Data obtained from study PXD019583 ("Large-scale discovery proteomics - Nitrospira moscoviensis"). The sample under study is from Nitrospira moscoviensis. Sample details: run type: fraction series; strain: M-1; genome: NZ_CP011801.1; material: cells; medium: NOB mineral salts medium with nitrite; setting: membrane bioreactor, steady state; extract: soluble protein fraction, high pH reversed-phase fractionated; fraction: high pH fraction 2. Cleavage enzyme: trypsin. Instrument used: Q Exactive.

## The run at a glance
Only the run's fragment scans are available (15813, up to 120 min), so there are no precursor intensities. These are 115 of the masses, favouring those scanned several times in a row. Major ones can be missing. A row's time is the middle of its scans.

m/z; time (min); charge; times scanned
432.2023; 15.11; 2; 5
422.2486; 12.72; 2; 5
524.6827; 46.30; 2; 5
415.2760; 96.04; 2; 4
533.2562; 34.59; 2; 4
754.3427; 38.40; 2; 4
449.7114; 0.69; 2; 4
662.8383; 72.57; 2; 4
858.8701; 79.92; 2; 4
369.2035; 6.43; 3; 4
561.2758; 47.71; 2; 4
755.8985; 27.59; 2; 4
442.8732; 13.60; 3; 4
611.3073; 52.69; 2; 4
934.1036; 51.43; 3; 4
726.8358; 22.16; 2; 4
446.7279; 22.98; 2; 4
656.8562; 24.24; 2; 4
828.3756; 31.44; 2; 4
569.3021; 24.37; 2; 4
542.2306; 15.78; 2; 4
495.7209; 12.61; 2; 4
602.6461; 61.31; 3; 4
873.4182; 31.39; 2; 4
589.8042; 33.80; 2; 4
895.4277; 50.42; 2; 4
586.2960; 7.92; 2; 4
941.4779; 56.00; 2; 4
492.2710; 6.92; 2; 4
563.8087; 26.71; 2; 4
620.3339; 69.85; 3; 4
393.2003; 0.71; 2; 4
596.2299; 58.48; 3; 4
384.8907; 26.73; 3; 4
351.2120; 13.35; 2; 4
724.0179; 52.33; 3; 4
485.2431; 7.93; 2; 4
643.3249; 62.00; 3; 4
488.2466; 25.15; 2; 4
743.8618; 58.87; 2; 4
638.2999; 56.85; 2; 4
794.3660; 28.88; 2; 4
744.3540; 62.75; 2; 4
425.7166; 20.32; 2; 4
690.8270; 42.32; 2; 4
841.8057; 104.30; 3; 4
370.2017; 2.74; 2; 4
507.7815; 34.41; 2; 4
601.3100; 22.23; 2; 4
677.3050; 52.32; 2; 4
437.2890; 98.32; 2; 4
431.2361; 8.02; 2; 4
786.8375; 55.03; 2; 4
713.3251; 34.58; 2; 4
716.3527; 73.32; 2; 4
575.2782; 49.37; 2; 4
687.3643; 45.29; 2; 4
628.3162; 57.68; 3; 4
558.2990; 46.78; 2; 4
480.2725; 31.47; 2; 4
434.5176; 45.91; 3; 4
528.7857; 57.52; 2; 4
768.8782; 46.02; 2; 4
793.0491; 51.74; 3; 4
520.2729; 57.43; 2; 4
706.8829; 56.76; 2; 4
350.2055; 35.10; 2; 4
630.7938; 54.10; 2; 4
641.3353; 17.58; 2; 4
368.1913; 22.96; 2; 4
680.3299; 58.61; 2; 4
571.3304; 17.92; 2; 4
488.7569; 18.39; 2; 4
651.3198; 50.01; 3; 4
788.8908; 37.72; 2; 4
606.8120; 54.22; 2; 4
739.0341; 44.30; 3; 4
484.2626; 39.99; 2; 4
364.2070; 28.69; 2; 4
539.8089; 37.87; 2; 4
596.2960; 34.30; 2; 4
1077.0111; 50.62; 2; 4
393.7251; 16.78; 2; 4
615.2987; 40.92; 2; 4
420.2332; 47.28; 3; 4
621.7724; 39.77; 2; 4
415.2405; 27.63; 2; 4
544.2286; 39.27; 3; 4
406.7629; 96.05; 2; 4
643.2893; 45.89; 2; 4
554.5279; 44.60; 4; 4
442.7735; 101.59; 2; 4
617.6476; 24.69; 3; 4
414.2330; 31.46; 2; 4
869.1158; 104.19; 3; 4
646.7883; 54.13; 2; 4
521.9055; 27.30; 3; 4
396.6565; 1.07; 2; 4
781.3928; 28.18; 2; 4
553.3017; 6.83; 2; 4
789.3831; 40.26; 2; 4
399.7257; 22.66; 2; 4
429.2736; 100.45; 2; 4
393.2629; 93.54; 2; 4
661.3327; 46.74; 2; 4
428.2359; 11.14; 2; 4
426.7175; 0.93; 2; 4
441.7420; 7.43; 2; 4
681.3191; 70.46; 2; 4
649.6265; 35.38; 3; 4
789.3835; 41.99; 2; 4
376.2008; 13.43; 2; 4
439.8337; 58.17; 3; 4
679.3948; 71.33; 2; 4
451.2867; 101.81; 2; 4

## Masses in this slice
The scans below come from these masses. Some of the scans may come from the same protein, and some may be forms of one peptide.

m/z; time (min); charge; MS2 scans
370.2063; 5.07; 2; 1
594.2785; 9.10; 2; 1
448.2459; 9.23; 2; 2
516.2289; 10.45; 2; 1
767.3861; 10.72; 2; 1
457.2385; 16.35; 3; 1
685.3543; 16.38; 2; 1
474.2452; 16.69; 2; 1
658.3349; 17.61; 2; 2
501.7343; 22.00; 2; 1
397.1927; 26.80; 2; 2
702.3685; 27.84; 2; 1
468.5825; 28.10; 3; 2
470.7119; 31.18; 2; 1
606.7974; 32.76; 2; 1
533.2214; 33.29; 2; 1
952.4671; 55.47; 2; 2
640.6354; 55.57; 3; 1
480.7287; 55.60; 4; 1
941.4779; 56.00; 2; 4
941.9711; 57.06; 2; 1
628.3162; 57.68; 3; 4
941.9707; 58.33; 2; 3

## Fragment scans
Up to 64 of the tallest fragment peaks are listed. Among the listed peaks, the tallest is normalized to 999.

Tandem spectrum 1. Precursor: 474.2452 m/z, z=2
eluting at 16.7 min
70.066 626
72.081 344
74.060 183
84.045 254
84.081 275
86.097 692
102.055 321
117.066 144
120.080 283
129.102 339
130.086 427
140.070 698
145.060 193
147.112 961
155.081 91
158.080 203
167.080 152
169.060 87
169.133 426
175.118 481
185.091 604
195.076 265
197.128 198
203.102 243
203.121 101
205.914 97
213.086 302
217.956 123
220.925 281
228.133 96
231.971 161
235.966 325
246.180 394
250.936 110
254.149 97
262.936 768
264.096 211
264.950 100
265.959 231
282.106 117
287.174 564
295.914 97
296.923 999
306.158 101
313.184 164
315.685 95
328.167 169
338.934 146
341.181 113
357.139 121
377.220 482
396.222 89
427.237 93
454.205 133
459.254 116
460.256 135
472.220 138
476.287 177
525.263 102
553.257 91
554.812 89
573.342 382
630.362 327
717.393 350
Candidates, best first: {"ETSGPVMVK": "near certain"}
Assigned peaks: 147.112 -> y(1); 70.066 -> imm P; 287.174 -> y(5)^2+; 377.220 -> y(3); 130.086 -> y(1)-NH3; 246.180 -> y(2); 573.342 -> y(5); 717.393 -> y(7); 72.081 -> imm V; 129.102 -> y(1)-H2O; 630.362 -> y(6); 102.055 -> a(1); 213.086 -> b(2)-H2O; 84.081 -> imm K-NH3; 84.045 -> imm E-H2O; 203.102 -> a(2); 74.060 -> imm T; 476.287 -> y(4); 328.167 -> PVM internal; 357.139 -> b(4)-H2O; 341.181 -> SGPV internal; 254.149 -> GPV internal; 315.685 -> y(6)^2+; 427.237 -> PVMV internal; 553.257 -> b(6)-H2O

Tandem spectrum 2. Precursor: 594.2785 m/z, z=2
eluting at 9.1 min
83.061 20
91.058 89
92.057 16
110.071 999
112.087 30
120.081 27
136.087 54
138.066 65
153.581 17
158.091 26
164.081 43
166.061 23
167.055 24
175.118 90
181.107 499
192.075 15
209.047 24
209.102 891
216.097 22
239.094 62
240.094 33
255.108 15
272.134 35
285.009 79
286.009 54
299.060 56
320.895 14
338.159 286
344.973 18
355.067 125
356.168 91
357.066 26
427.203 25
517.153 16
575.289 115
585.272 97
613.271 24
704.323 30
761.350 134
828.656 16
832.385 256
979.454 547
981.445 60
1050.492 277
Candidates, best first: {"HAFAGESQANR": "near certain"}
Assigned peaks: 110.071 -> imm H; 209.102 -> b(2); 979.454 -> y(9); 181.107 -> a(2); 338.159 -> b(3)-H2O; 1050.492 -> y(10); 832.385 -> y(8); 761.350 -> y(7); 575.289 -> y(5); 585.272 -> precursor-H2O^2+; 356.168 -> b(3); 175.118 -> y(1); 272.134 -> y(2)-NH3; 112.087 -> imm R-NH3; 704.323 -> y(6); 120.081 -> imm F; 158.091 -> y(1)-NH3; 427.203 -> b(4); 613.271 -> b(6); 216.097 -> SQ internal

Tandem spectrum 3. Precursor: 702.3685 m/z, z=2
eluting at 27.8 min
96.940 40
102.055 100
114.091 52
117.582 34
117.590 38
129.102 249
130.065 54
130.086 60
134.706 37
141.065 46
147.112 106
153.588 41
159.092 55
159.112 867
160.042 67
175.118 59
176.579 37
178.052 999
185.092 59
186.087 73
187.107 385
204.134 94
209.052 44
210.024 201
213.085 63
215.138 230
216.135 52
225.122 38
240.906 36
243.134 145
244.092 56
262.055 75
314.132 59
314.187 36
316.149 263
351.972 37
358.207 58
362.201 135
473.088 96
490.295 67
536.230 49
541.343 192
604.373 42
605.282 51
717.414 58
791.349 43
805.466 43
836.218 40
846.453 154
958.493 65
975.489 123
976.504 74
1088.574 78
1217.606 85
Candidates, best first: {"SVELEENLKGTGK": "near certain"}
Assigned peaks: 159.112 -> a(2); 187.107 -> b(2); 316.149 -> b(3); 129.102 -> y(1)-H2O; 846.453 -> y(8); 362.201 -> y(4); 147.112 -> y(1); 102.055 -> imm E; 204.134 -> y(2); 1088.574 -> y(10); 490.295 -> y(5); 130.086 -> y(1)-NH3; 717.414 -> y(7)

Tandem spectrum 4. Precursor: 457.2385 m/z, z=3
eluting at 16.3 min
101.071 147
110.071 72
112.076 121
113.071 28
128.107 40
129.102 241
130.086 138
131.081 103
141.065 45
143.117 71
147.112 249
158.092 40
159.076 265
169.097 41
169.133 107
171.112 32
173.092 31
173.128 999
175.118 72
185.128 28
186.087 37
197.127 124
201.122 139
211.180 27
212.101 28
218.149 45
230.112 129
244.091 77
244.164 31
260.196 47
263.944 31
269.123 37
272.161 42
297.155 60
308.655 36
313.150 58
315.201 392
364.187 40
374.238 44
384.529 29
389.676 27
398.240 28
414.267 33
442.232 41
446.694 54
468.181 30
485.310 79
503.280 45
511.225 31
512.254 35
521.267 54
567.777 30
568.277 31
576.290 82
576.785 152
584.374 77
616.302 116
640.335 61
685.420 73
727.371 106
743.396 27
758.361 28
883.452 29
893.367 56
Candidates, best first: {"SLQGTK[+27.9949]SHENLK": "very likely"}
Assigned peaks: 173.128 -> a(2); 159.076 -> GT internal; 147.112 -> y(1); 129.102 -> y(1)-H2O; 576.785 -> y(10)-NH3^2+; 101.071 -> imm Q; 201.122 -> b(2); 130.086 -> y(1)-NH3; 727.371 -> y(6); 131.081 -> GT-CO internal; 576.290 -> y(10)-H2O^2+; 244.091 -> EN internal; 110.071 -> imm H; 640.335 -> y(5); 521.267 -> y(9)^2+; 260.196 -> y(2); 141.065 -> GT-H2O internal; 503.280 -> y(4); 374.238 -> y(3); 442.232 -> y(7)^2+; 364.187 -> y(6)^2+; 158.092 -> QG-CO internal; 186.087 -> QG internal; 468.181 -> SHEN internal; 883.452 -> y(7)

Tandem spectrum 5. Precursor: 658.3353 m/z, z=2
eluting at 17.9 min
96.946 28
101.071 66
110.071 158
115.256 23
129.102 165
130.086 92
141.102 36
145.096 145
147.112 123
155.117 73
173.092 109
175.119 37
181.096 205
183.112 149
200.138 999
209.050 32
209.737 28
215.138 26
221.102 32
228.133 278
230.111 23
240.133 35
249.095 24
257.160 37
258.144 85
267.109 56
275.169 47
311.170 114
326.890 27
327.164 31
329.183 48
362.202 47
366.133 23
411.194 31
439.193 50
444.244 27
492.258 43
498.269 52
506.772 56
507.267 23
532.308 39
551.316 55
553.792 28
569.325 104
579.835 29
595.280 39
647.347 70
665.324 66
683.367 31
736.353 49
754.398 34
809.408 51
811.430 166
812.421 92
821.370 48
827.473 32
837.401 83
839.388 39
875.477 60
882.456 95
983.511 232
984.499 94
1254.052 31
Candidates, best first: none found
Seems to contain ions of: TAEHTELGLSQK/2 at m/z 657.34, with 147.112 -> y(1); 173.092 -> b(2); 275.169 -> y(2); 362.202 -> y(3); 439.193 -> b(4); 532.308 -> y(5); 839.388 -> b(8); 875.477 -> y(8)

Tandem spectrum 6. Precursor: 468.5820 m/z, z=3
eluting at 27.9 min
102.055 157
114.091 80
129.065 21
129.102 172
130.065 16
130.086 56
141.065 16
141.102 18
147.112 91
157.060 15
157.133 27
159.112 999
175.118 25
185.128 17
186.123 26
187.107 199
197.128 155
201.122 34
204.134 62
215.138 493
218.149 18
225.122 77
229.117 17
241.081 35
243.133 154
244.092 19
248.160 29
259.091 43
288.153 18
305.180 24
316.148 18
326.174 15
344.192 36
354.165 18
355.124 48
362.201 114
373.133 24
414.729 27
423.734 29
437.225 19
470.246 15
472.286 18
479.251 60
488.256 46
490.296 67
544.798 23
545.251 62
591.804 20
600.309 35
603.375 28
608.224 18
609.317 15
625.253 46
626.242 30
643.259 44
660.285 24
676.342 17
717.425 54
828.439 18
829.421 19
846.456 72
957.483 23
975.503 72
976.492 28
Same neutral mass as scan 3, in a different charge state and at about the same time. The peaks in common include that scan's b(2), b(3), y(1), y(2), y(4), y(5), y(7) and y(8).
Candidates, best first: {"SVELEENLKGTGK": "near certain"}
Assigned peaks: 159.112 -> a(2); 215.138 -> EL-CO internal; 187.107 -> b(2); 129.102 -> y(1)-H2O; 102.055 -> imm E; 243.133 -> EL internal; 362.201 -> y(4); 147.112 -> y(1); 225.122 -> EL-H2O internal; 975.503 -> y(9); 846.456 -> y(8); 490.296 -> y(5); 204.134 -> y(2); 479.251 -> y(9)-H2O^2+; 130.086 -> y(1)-NH3; 717.425 -> y(7); 355.124 -> EEN-H2O internal; 488.256 -> y(9)^2+; 259.091 -> EE internal; 344.192 -> y(4)-H2O; 600.309 -> y(11)-H2O^2+; 241.081 -> EE-H2O internal; 201.122 -> VE-CO internal; 423.734 -> y(8)^2+; 603.375 -> y(6); 414.729 -> y(8)-H2O^2+; 186.123 -> y(2)-H2O; 373.133 -> EEN internal; 305.180 -> y(3); 544.798 -> y(10)^2+; 957.483 -> y(9)-H2O; 591.804 -> b(11)-H2O^2+; 244.092 -> EN internal; 316.148 -> b(3); 472.286 -> y(5)-H2O; 288.153 -> a(3); 229.117 -> VE internal; 609.317 -> y(11)^2+

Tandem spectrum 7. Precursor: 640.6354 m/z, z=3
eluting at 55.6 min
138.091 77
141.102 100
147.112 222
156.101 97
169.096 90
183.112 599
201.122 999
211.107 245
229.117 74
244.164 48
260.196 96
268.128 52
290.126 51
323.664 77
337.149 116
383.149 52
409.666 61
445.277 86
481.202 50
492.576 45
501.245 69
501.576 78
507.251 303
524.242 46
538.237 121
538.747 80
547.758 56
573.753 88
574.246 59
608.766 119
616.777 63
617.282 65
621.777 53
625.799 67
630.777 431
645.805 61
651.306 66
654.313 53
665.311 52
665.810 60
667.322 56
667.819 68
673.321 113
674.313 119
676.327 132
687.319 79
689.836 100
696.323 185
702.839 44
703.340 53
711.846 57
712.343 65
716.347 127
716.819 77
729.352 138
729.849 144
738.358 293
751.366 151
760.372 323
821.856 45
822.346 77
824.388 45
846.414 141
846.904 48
Candidates, best first: {"EVGDPATGVPIGNTEANLK and a calcium ion in place of two protons (+37.947 Da), position not fixed by the fragments": "very likely"}
Assigned peaks: 201.122 -> a(2); 760.372 -> y(15)^2+; 211.107 -> b(2)-H2O; 147.112 -> y(1); 751.366 -> y(15)-H2O^2+; 676.327 -> y(13)^2+; 260.196 -> y(2); 445.277 -> y(4); 229.117 -> b(2); 667.819 -> y(13)-NH3^2+; 625.799 -> y(12)^2+; 712.343 -> y(14)^2+ iso1; 711.846 -> y(14)^2+; 547.758 -> y(10)^2+; 667.322 -> y(13)-H2O^2+; 703.340 -> y(14)-H2O^2+ iso1; 268.128 -> b(3)-H2O; 702.839 -> y(14)-H2O^2+

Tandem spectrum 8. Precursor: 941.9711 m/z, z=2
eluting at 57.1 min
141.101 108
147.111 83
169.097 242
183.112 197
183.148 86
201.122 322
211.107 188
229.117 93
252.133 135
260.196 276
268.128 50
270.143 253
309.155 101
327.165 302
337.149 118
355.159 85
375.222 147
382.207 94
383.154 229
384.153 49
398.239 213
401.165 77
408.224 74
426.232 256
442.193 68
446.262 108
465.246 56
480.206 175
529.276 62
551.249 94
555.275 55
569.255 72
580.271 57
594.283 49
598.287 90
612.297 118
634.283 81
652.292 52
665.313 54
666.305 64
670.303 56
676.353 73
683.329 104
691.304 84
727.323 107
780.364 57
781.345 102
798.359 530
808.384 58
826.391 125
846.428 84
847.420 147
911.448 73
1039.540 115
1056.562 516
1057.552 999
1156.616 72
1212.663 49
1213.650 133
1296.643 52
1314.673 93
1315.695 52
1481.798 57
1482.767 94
Relative to scan 7, the neutral mass is about 36.96 Da lighter. Shared peaks include that scan's b(2), y(1) and y(2). Moved by the same mass, divided by the ion's charge: scan 7's y(10)^2+ to 529.276.
Candidates, best first: {"EVGDPATGVPIGNTEAN[+0.9840]LK": "near certain"}
Assigned peaks: 1057.552 -> y(10); 201.122 -> a(2); 327.165 -> PATG internal; 260.196 -> y(2); 426.232 -> PATGV internal; 270.143 -> PAT internal; 169.097 -> PA internal; 383.154 -> b(4)-H2O; 211.107 -> b(2)-H2O; 480.206 -> b(5)-H2O; 375.222 -> y(3); 847.420 -> y(8); 252.133 -> PAT-H2O internal; 1213.650 -> y(12); 826.391 -> b(9); 612.297 -> PIGNTE internal; 1039.540 -> y(10)-H2O; 141.101 -> PA-CO internal; 446.262 -> y(4); 727.323 -> b(8); 551.249 -> b(6)-H2O; 1482.767 -> y(15); 382.207 -> PIGN internal; 229.117 -> b(2); 1314.673 -> y(13); 147.111 -> y(1); 401.165 -> b(4); 676.353 -> y(6); 1156.616 -> y(11); 569.255 -> b(6); 529.276 -> y(10)^2+; 808.384 -> b(9)-H2O; 670.303 -> b(7); 652.292 -> b(7)-H2O; 268.128 -> b(3)-H2O

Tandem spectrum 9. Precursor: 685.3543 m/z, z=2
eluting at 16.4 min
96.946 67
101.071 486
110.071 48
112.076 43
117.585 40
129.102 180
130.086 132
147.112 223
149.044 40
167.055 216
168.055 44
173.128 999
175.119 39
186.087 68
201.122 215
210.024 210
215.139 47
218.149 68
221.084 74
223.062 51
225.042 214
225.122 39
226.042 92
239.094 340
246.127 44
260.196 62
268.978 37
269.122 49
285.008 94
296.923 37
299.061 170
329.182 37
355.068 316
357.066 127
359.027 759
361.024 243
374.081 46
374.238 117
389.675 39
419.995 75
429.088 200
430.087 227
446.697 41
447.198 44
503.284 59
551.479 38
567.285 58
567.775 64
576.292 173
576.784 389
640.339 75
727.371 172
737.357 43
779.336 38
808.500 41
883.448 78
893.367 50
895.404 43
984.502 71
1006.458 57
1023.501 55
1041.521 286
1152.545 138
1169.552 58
Same neutral mass as scan 4, in a different charge state and at about the same time. The peaks in common include that scan's b(2), y(1), y(2), y(3), y(4), y(5) and y(6).
Candidates, best first: {"SLQGTK[+27.9949]SHENLK": "very likely"}
Assigned peaks: 173.128 -> a(2); 101.071 -> imm Q; 576.784 -> y(10)-NH3^2+; 1041.521 -> y(9); 147.112 -> y(1); 201.122 -> b(2); 129.102 -> y(1)-H2O; 576.292 -> y(10)-H2O^2+; 727.371 -> y(6); 130.086 -> y(1)-NH3; 374.238 -> y(3); 640.339 -> y(5); 984.502 -> y(8); 260.196 -> y(2); 503.284 -> y(4); 110.071 -> imm H; 329.182 -> b(3)

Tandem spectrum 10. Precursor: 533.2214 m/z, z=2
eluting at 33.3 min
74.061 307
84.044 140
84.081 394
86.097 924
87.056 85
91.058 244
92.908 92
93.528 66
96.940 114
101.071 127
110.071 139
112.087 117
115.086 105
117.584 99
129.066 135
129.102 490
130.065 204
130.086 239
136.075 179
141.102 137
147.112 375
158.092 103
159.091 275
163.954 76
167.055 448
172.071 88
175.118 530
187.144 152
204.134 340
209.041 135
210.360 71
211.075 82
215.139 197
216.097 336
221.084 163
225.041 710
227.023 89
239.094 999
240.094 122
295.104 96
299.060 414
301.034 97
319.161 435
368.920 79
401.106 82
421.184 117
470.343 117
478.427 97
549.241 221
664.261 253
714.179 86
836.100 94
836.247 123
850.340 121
Candidates, best first: {"TNWDQMDR": "near certain"}
Assigned peaks: 175.118 -> y(1); 216.097 -> b(2); 74.061 -> a(1); 159.091 -> imm W; 664.261 -> y(5); 549.241 -> y(4); 84.044 -> imm Q-NH3; 101.071 -> imm Q; 850.340 -> y(6); 421.184 -> y(3); 112.087 -> imm R-NH3; 158.092 -> y(1)-NH3; 87.056 -> imm N

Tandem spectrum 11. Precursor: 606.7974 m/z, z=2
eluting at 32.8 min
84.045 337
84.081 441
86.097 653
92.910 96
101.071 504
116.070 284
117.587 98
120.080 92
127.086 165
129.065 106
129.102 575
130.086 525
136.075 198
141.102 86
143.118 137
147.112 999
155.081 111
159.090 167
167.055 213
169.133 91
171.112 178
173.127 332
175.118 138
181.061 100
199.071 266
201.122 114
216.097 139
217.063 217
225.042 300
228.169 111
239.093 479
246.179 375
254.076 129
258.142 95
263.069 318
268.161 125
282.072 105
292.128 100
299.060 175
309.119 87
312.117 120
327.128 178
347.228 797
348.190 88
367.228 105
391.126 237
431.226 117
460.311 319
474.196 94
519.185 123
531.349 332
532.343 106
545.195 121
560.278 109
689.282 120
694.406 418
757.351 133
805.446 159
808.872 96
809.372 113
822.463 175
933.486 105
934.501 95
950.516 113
Candidates, best first: {"M[+15.9949]DQQYAITVK": "near certain"}
Assigned peaks: 147.112 -> y(1); 347.228 -> y(3); 86.097 -> imm L/I; 129.102 -> y(1)-H2O; 130.086 -> y(1)-NH3; 101.071 -> imm Q; 84.081 -> imm K-NH3; 694.406 -> y(6); 246.179 -> y(2); 84.045 -> imm Q-NH3; 173.127 -> TV-CO internal; 531.349 -> y(5); 460.311 -> y(4); 263.069 -> b(2); 199.071 -> b(2)-CH4SO; 391.126 -> b(3); 136.075 -> imm Y; 327.128 -> b(3)-CH4SO; 822.463 -> y(7); 805.446 -> y(7)-NH3; 519.185 -> b(4); 689.282 -> b(6)-CH4SO; 201.122 -> TV internal; 950.516 -> y(8); 228.169 -> y(2)-H2O; 933.486 -> y(8)-NH3; 292.128 -> QY internal; 348.190 -> YAI internal

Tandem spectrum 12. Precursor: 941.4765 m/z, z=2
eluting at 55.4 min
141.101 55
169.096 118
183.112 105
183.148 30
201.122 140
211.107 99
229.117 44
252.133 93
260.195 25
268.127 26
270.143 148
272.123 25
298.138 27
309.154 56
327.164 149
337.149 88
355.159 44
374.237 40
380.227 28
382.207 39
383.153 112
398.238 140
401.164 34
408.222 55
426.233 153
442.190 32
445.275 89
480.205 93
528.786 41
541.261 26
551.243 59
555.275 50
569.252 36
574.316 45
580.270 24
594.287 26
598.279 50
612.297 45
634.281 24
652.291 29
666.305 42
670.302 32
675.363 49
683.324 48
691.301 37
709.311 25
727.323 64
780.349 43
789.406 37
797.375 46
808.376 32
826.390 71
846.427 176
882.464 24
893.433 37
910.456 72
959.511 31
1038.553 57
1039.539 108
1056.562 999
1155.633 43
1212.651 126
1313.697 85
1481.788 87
Compared with scan 8, the neutral mass is about 0.99 Da lighter. The peaks in common include scan 8's b(2), b(4), b(6), b(7), b(8), b(9) and y(2). Shifted by that mass: scan 8's y(3) to 374.237, y(4) to 445.275, y(6) to 675.363, y(8) to 846.427, y(10) to 1056.562.
Candidates, best first: {"EVGDPATGVPIGNTEANLK": "near certain"}
Assigned peaks: 1056.562 -> y(10); 846.427 -> y(8); 426.233 -> PATGV internal; 327.164 -> PATG internal; 270.143 -> PAT internal; 201.122 -> a(2); 1212.651 -> y(12); 169.096 -> PA internal; 383.153 -> b(4)-H2O; 1039.539 -> y(10)-NH3; 211.107 -> b(2)-H2O; 252.133 -> PAT-H2O internal; 480.205 -> b(5)-H2O; 445.275 -> y(4); 1481.788 -> y(15); 1313.697 -> y(13); 826.390 -> b(9); 727.323 -> b(8); 551.243 -> b(6)-H2O; 1038.553 -> y(10)-H2O; 141.101 -> PA-CO internal; 675.363 -> y(6); 612.297 -> PIGNTE internal; 574.316 -> y(5); 229.117 -> b(2); 1155.633 -> y(11); 528.786 -> y(10)^2+; 374.237 -> y(3); 382.207 -> PIGN internal; 789.406 -> y(7); 569.252 -> b(6); 401.164 -> b(4); 670.302 -> b(7); 808.376 -> b(9)-H2O; 959.511 -> y(9); 652.291 -> b(7)-H2O; 268.127 -> b(3)-H2O; 541.261 -> a(6); 260.195 -> y(2); 272.123 -> VGD internal; 709.311 -> b(8)-H2O

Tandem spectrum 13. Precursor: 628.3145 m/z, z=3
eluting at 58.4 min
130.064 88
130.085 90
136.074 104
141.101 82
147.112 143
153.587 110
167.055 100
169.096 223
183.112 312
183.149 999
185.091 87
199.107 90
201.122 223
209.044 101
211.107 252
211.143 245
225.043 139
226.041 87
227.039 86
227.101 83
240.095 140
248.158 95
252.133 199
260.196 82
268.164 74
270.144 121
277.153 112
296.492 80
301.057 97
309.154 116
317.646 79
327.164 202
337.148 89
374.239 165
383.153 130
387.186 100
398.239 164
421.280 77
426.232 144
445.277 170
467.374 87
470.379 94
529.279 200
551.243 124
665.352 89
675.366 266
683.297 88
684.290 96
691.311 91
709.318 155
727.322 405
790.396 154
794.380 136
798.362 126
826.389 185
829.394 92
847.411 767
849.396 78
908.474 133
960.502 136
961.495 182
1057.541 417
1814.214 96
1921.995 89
The same neutral mass as scan 8, at another charge. A modification may sit on another residue here, which would move the fragments between the two sites. Recurring here: scan 8's b(8), b(9), y(1), y(2), y(8), y(10) and y(10)^2+.
Candidates, best first: {"EVGDPATGVPIGN[+0.9840]TEANLK": "near certain"}
Assigned peaks: 183.149 -> PI-CO internal; 847.411 -> y(8); 1057.541 -> y(10); 727.322 -> b(8); 675.366 -> y(6); 211.107 -> b(2)-H2O; 211.143 -> PI internal; 169.096 -> PA internal; 201.122 -> a(2); 327.164 -> PATG internal; 529.279 -> y(10)^2+; 252.133 -> PAT-H2O internal; 826.389 -> b(9); 445.277 -> y(4); 374.239 -> y(3); 709.318 -> b(8)-H2O; 790.396 -> y(7); 426.232 -> PATGV internal; 147.112 -> y(1); 960.502 -> y(9); 383.153 -> b(4)-H2O; 551.243 -> b(6)-H2O; 270.144 -> PAT internal; 387.186 -> y(7)-NH3^2+; 829.394 -> y(8)-H2O; 130.085 -> y(1)-NH3; 260.196 -> y(2); 141.101 -> PA-CO internal; 268.164 -> PIG internal

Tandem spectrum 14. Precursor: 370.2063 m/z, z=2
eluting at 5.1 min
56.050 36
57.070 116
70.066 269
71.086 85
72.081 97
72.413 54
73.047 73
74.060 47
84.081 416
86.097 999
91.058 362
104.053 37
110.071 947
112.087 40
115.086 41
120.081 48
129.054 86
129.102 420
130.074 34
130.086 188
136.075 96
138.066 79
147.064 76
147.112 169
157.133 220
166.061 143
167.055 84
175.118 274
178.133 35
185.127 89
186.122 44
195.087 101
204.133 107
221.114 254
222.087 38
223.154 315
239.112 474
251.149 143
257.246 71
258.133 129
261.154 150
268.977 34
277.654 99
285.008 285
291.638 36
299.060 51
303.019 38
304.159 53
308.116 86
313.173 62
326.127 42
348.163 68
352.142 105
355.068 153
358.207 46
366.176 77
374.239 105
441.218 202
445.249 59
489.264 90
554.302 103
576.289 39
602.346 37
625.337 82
Candidates, best first: {"HIDLGGK": "near certain"}
Assigned peaks: 86.097 -> imm L/I; 110.071 -> imm H; 129.102 -> y(1)-H2O; 84.081 -> imm K-NH3; 223.154 -> a(2); 130.086 -> y(1)-NH3; 147.112 -> y(1); 261.154 -> y(3); 251.149 -> b(2); 204.133 -> y(2); 374.239 -> y(4); 489.264 -> y(5); 366.176 -> b(3); 348.163 -> b(3)-H2O; 186.122 -> y(2)-H2O; 602.346 -> y(6)

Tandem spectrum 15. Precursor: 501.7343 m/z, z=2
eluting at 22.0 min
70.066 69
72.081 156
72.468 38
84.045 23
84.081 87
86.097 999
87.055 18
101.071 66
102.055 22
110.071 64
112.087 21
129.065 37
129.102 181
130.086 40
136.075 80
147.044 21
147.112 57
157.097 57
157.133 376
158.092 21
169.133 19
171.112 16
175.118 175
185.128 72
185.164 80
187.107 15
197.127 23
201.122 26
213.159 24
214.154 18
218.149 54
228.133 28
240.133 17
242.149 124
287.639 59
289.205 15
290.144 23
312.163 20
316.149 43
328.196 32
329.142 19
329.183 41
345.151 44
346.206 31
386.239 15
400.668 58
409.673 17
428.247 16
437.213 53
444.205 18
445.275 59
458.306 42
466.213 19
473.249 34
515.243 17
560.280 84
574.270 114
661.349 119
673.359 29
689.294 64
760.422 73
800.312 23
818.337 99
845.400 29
Candidates, best first: {"AIEDHFDR": "near certain"}
Assigned peaks: 86.097 -> imm L/I; 157.133 -> a(2); 175.118 -> y(1); 574.270 -> y(4); 818.337 -> y(6); 185.128 -> b(2); 689.294 -> y(5); 110.071 -> imm H; 287.639 -> y(4)^2+; 400.668 -> y(6)-H2O^2+; 437.213 -> y(3); 345.151 -> y(5)^2+; 84.045 -> imm E-H2O; 290.144 -> y(2); 102.055 -> imm E; 158.092 -> y(1)-NH3; 112.087 -> imm R-NH3; 466.213 -> y(7)^2+; 409.673 -> y(6)^2+
Likely interfering peptide: GAIVTDVQAK/2 at m/z 501.28, with 129.065 -> b(2); 147.112 -> y(1); 218.149 -> y(2); 242.149 -> b(3); 346.206 -> y(3); 445.275 -> y(4); 661.349 -> y(6)

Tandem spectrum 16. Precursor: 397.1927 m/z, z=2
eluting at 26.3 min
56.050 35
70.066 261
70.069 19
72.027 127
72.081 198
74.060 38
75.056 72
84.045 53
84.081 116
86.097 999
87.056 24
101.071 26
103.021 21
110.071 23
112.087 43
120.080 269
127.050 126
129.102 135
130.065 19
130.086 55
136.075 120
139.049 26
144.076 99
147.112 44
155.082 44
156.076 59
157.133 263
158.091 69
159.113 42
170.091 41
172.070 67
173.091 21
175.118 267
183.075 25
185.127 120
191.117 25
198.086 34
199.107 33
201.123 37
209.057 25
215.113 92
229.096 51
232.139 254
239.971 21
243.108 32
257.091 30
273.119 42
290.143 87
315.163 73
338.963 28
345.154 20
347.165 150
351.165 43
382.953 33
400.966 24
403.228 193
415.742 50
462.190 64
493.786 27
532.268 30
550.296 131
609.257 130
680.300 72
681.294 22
Candidates, best first: {"LAFDDGR": "near certain"}
Assigned peaks: 86.097 -> imm L/I; 120.080 -> imm F; 175.118 -> y(1); 157.133 -> a(2); 232.139 -> y(2); 347.165 -> y(3); 609.257 -> y(5); 185.127 -> b(2); 215.113 -> y(2)-NH3; 680.300 -> y(6); 158.091 -> y(1)-NH3; 462.190 -> y(4); 112.087 -> imm R-NH3

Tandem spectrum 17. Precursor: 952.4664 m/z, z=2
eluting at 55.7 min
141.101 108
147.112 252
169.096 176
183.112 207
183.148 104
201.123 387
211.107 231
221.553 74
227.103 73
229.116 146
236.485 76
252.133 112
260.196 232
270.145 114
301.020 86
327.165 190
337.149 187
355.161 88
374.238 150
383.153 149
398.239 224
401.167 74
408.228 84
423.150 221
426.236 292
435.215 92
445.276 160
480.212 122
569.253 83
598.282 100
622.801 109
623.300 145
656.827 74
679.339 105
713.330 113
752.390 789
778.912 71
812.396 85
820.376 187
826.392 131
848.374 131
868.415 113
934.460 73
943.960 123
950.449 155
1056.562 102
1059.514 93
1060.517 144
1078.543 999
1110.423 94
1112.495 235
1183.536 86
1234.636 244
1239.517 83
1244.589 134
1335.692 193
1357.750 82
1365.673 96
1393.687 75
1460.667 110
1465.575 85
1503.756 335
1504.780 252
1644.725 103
Relative to scan 12, this peptide measures about 21.98 Da heavier. Shared peaks include scan 12's b(2), b(4), b(6), b(9), y(2), y(3) and y(4). Shifted by that mass: scan 12's y(8) to 868.415, y(10) to 1078.543, y(12) to 1234.636, y(13) to 1335.692, y(15) to 1503.756.
Candidates, best first: {"EVGDPATGVPIGNTEANLK plus a sodium ion in place of a proton (+21.982 Da), site not determined": "very likely"}
Assigned peaks: 1078.543 -> y(10); 752.390 -> y(15)^2+; 201.123 -> a(2); 1503.756 -> y(15); 426.236 -> PATGV internal; 147.112 -> y(1); 1234.636 -> y(12); 260.196 -> y(2); 211.107 -> b(2)-H2O; 1335.692 -> y(13); 327.165 -> PATG internal; 169.096 -> PA internal; 445.276 -> y(4); 374.238 -> y(3); 383.153 -> b(4)-H2O; 229.116 -> b(2); 826.392 -> b(9); 943.960 -> precursor-NH3^2+; 480.212 -> b(5)-H2O; 270.145 -> PAT internal; 868.415 -> y(8); 252.133 -> PAT-H2O internal; 141.101 -> PA-CO internal; 679.339 -> y(6)-H2O; 1644.725 -> b(17); 569.253 -> b(6); 401.167 -> b(4)

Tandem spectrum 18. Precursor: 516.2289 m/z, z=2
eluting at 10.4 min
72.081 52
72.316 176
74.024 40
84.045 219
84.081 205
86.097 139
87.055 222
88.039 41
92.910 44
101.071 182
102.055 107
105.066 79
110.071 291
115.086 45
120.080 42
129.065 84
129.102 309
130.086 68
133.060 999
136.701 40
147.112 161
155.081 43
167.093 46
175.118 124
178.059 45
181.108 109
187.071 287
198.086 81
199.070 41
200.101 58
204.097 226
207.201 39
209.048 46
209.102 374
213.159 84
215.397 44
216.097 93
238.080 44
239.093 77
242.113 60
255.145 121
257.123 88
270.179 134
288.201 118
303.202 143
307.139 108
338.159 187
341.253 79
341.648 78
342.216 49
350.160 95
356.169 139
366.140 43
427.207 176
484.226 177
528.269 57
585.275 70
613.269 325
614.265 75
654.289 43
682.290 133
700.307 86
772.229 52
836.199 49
Compared with scan 2, the neutral mass is about 156.10 Da lighter. Recurring here: that scan's b(2), b(3), b(4) and b(6).
Candidates, best first: {"HAFAGESQAN": "near certain"}
Assigned peaks: 133.060 -> y(1); 209.102 -> b(2); 613.269 -> b(6); 110.071 -> imm H; 187.071 -> y(2)-NH3; 204.097 -> y(2); 87.055 -> imm N; 84.045 -> imm E-H2O; 338.159 -> b(3)-H2O; 101.071 -> imm Q; 484.226 -> b(5); 427.207 -> b(4); 356.169 -> b(3); 682.290 -> b(7)-H2O; 181.108 -> a(2); 307.139 -> b(6)^2+; 102.055 -> imm E; 216.097 -> SQ internal; 700.307 -> b(7); 129.065 -> AG internal; 198.086 -> SQ-H2O internal; 341.648 -> b(7)-H2O^2+; 585.275 -> a(6); 200.101 -> QA internal; 120.080 -> imm F

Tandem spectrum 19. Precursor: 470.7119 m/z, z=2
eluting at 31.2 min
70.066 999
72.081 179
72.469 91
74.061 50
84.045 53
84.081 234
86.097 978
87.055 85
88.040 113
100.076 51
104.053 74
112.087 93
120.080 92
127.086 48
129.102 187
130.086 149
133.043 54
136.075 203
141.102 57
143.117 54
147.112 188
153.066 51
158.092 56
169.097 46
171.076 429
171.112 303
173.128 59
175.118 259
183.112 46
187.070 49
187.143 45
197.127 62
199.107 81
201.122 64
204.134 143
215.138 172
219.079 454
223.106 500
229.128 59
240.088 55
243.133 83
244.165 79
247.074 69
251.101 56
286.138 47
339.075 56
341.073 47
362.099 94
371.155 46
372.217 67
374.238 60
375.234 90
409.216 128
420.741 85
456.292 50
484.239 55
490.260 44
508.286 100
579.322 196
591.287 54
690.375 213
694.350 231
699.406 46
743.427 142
Candidates, best first: {"DMDAVYAR": "near certain"}
Assigned peaks: 219.079 -> a(2); 175.118 -> y(1); 694.350 -> y(6); 136.075 -> imm Y; 579.322 -> y(5); 72.081 -> imm V; 409.216 -> y(3); 88.040 -> a(1); 508.286 -> y(4); 362.099 -> b(3); 112.087 -> imm R-NH3; 104.053 -> imm M; 247.074 -> b(2); 229.128 -> y(2)-NH3; 158.092 -> y(1)-NH3; 286.138 -> DAV internal

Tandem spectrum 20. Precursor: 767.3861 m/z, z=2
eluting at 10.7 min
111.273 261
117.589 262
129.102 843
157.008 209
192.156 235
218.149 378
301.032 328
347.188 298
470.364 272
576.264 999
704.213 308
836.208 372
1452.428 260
Candidates, best first: {"KAETQTEVQTAEAK": "toss-up"}
Assigned peaks: 129.102 -> y(1)-H2O; 218.149 -> y(2); 347.188 -> y(3)

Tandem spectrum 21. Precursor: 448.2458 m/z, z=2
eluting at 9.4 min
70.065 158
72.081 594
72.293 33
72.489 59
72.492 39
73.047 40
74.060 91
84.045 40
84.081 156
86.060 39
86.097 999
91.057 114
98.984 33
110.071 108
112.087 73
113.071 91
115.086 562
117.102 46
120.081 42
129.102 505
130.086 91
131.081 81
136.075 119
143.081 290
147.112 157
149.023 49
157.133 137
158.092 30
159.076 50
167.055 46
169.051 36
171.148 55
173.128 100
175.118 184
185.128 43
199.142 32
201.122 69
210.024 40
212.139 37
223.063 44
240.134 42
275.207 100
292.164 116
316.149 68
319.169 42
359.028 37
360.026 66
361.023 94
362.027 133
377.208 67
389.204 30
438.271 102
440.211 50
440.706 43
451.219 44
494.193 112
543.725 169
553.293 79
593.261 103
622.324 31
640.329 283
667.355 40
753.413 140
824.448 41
Candidates, best first: {"AALSDYKK": "near certain"}
Assigned peaks: 86.097 -> imm L/I; 115.086 -> a(2); 129.102 -> y(1)-H2O; 143.081 -> b(2); 640.329 -> y(5); 147.112 -> y(1); 84.081 -> imm K-NH3; 753.413 -> y(6); 157.133 -> AL-CO internal; 136.075 -> imm Y; 292.164 -> YK internal; 438.271 -> y(3); 173.128 -> LS-CO internal; 275.207 -> y(2); 130.086 -> y(1)-NH3; 553.293 -> y(4); 201.122 -> LS internal; 316.149 -> LSD internal; 377.208 -> y(6)^2+; 440.211 -> b(5)-H2O; 185.128 -> AL internal; 824.448 -> y(7); 622.324 -> y(5)-H2O

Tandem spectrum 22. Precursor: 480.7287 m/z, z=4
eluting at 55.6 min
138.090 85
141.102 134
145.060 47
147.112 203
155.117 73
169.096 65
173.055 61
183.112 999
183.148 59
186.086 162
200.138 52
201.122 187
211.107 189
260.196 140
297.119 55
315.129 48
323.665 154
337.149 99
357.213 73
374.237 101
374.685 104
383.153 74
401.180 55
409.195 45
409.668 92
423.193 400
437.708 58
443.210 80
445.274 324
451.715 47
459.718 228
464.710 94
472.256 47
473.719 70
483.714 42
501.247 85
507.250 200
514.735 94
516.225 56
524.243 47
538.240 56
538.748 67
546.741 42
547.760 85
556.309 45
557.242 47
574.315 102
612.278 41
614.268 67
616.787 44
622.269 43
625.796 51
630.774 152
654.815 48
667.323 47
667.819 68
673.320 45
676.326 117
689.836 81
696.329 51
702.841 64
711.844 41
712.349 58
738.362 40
The same neutral mass as scan 7, at another charge and at about the same time. Shared peaks include that scan's y(1), y(2), y(4), y(10)^2+, y(13)^2+ and y(14)^2+.
Candidates, best first: {"EVGDPATGVPIGNTEANLK, carrying a calcium ion in place of two protons (+37.947 Da) at an undetermined site": "very likely"}
Assigned peaks: 445.274 -> y(4); 147.112 -> y(1); 211.107 -> b(2)-H2O; 201.122 -> a(2); 260.196 -> y(2); 676.326 -> y(13)^2+; 374.237 -> y(3); 547.760 -> y(10)^2+; 383.153 -> b(4)-H2O; 357.213 -> y(3)-NH3; 667.819 -> y(13)-NH3^2+; 538.748 -> y(10)-H2O^2+; 702.841 -> y(14)-H2O^2+; 712.349 -> y(14)^2+ iso1; 667.323 -> y(13)-H2O^2+; 711.844 -> y(14)^2+

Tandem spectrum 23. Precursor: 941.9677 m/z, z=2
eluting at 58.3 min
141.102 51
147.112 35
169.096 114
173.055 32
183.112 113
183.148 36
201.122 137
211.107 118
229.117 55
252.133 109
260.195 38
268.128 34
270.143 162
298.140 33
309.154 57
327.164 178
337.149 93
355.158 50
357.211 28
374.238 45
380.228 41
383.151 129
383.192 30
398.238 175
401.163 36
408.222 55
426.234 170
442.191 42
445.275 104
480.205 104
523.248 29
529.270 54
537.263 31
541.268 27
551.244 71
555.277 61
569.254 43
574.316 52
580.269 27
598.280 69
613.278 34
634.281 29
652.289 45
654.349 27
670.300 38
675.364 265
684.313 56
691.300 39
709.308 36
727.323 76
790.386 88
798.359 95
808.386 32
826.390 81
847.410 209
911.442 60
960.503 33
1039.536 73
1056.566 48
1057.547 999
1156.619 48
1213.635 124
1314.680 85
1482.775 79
The same neutral mass as scan 13, in a different charge state and at about the same time. The peaks in common include scan 13's y(2), y(3), y(4), y(6), y(7), y(8), y(9) and y(10).
Candidates, best first: {"EVGDPATGVPIGN[+0.9840]TEANLK": "near certain"}
Assigned peaks: 1057.547 -> y(10); 675.364 -> y(6); 847.410 -> y(8); 327.164 -> PATG internal; 426.234 -> PATGV internal; 270.143 -> PAT internal; 201.122 -> a(2); 383.151 -> b(4)-H2O; 1213.635 -> y(12); 211.107 -> b(2)-H2O; 169.096 -> PA internal; 252.133 -> PAT-H2O internal; 445.275 -> y(4); 480.205 -> b(5)-H2O; 790.386 -> y(7); 1314.680 -> y(13); 826.390 -> b(9); 1482.775 -> y(15); 727.323 -> b(8); 1039.536 -> y(10)-H2O; 551.244 -> b(6)-H2O; 229.117 -> b(2); 574.316 -> y(5); 141.102 -> PA-CO internal; 1156.619 -> y(11); 652.289 -> b(7)-H2O; 374.238 -> y(3); 569.254 -> b(6); 260.195 -> y(2); 670.300 -> b(7); 709.308 -> b(8)-H2O; 401.163 -> b(4); 147.112 -> y(1); 268.128 -> b(3)-H2O; 613.278 -> PIGN[+0.9840]TE internal; 960.503 -> y(9); 808.386 -> b(9)-H2O; 173.055 -> GD internal; 383.192 -> PIGN[+0.9840] internal; 357.211 -> y(3)-NH3

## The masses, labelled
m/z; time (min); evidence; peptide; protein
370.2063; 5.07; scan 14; HIDLGGK; Aminopeptidase (A0A0K2G701)
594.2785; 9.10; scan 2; HAFAGESQANR; rbr
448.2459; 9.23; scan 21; AALSDYKK; iscU
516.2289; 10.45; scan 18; HAFAGESQAN; rbr
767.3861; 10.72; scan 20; KAETQTEVQTAEAK (uncertain); iscU, if the peptide is right
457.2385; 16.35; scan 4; SLQGTK[+27.9949]SHENLK; rbr
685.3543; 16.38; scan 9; SLQGTK[+27.9949]SHENLK; rbr
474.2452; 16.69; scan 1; ETSGPVMVK; DUF3386 family protein (A0A0K2GCX5)
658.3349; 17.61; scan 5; unlabelled; -
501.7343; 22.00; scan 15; AIEDHFDR; galU
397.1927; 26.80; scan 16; LAFDDGR; Malto-oligosyltrehalose synthase (A0A0K2GH20)
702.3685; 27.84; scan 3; SVELEENLKGTGK; galU
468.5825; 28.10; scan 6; SVELEENLKGTGK; galU
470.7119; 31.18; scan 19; DMDAVYAR; Malto-oligosyltrehalose synthase (A0A0K2GH20)
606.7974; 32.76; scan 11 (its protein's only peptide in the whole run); M[+15.9949]DQQYAITVK; Uncharacterized protein (A0A0K2G894) (rests on one peptide)
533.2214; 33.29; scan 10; TNWDQMDR; Aminopeptidase (A0A0K2G701)
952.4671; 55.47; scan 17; EVGDPATGVPIGNTEANLK with a sodium ion in place of a proton (+21.982 Da); the site is not settled; rbr
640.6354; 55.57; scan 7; EVGDPATGVPIGNTEANLK + a calcium ion in place of two protons (+37.947 Da) (site open); rbr
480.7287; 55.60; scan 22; EVGDPATGVPIGNTEANLK and a calcium ion in place of two protons (+37.947 Da), position not fixed by the fragments; rbr
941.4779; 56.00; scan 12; EVGDPATGVPIGNTEANLK; rbr
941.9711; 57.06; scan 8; EVGDPATGVPIGNTEAN[+0.9840]LK; rbr
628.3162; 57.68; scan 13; EVGDPATGVPIGN[+0.9840]TEANLK; rbr
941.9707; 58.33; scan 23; EVGDPATGVPIGN[+0.9840]TEANLK; rbr

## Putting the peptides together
- Scans 2, 4, 7, 8, 9, 12, 13, 17, 18, 22 and 23: 4 peptides of Rubrerythrin (rbr, A0A0K2GJA4). These scans cover residues 4-26 and 67-85 of its 141 residues.
- Scans 3, 6 and 15: 2 peptides of UTP--glucose-1-phosphate uridylyltransferase (galU, A0A0K2GG59). These scans cover residues 64-84 of its 297 residues.
- Scans 10 and 14: 2 peptides of Aminopeptidase (NITMOv2_0271, A0A0K2G701). These scans cover residues 825-832 and 866-872 of its 901 residues.
- Scans 16 and 19: 2 peptides of Malto-oligosyltrehalose synthase (NITMOv2_3876, A0A0K2GH20). These scans cover residues 160-166 and 414-421 of its 964 residues.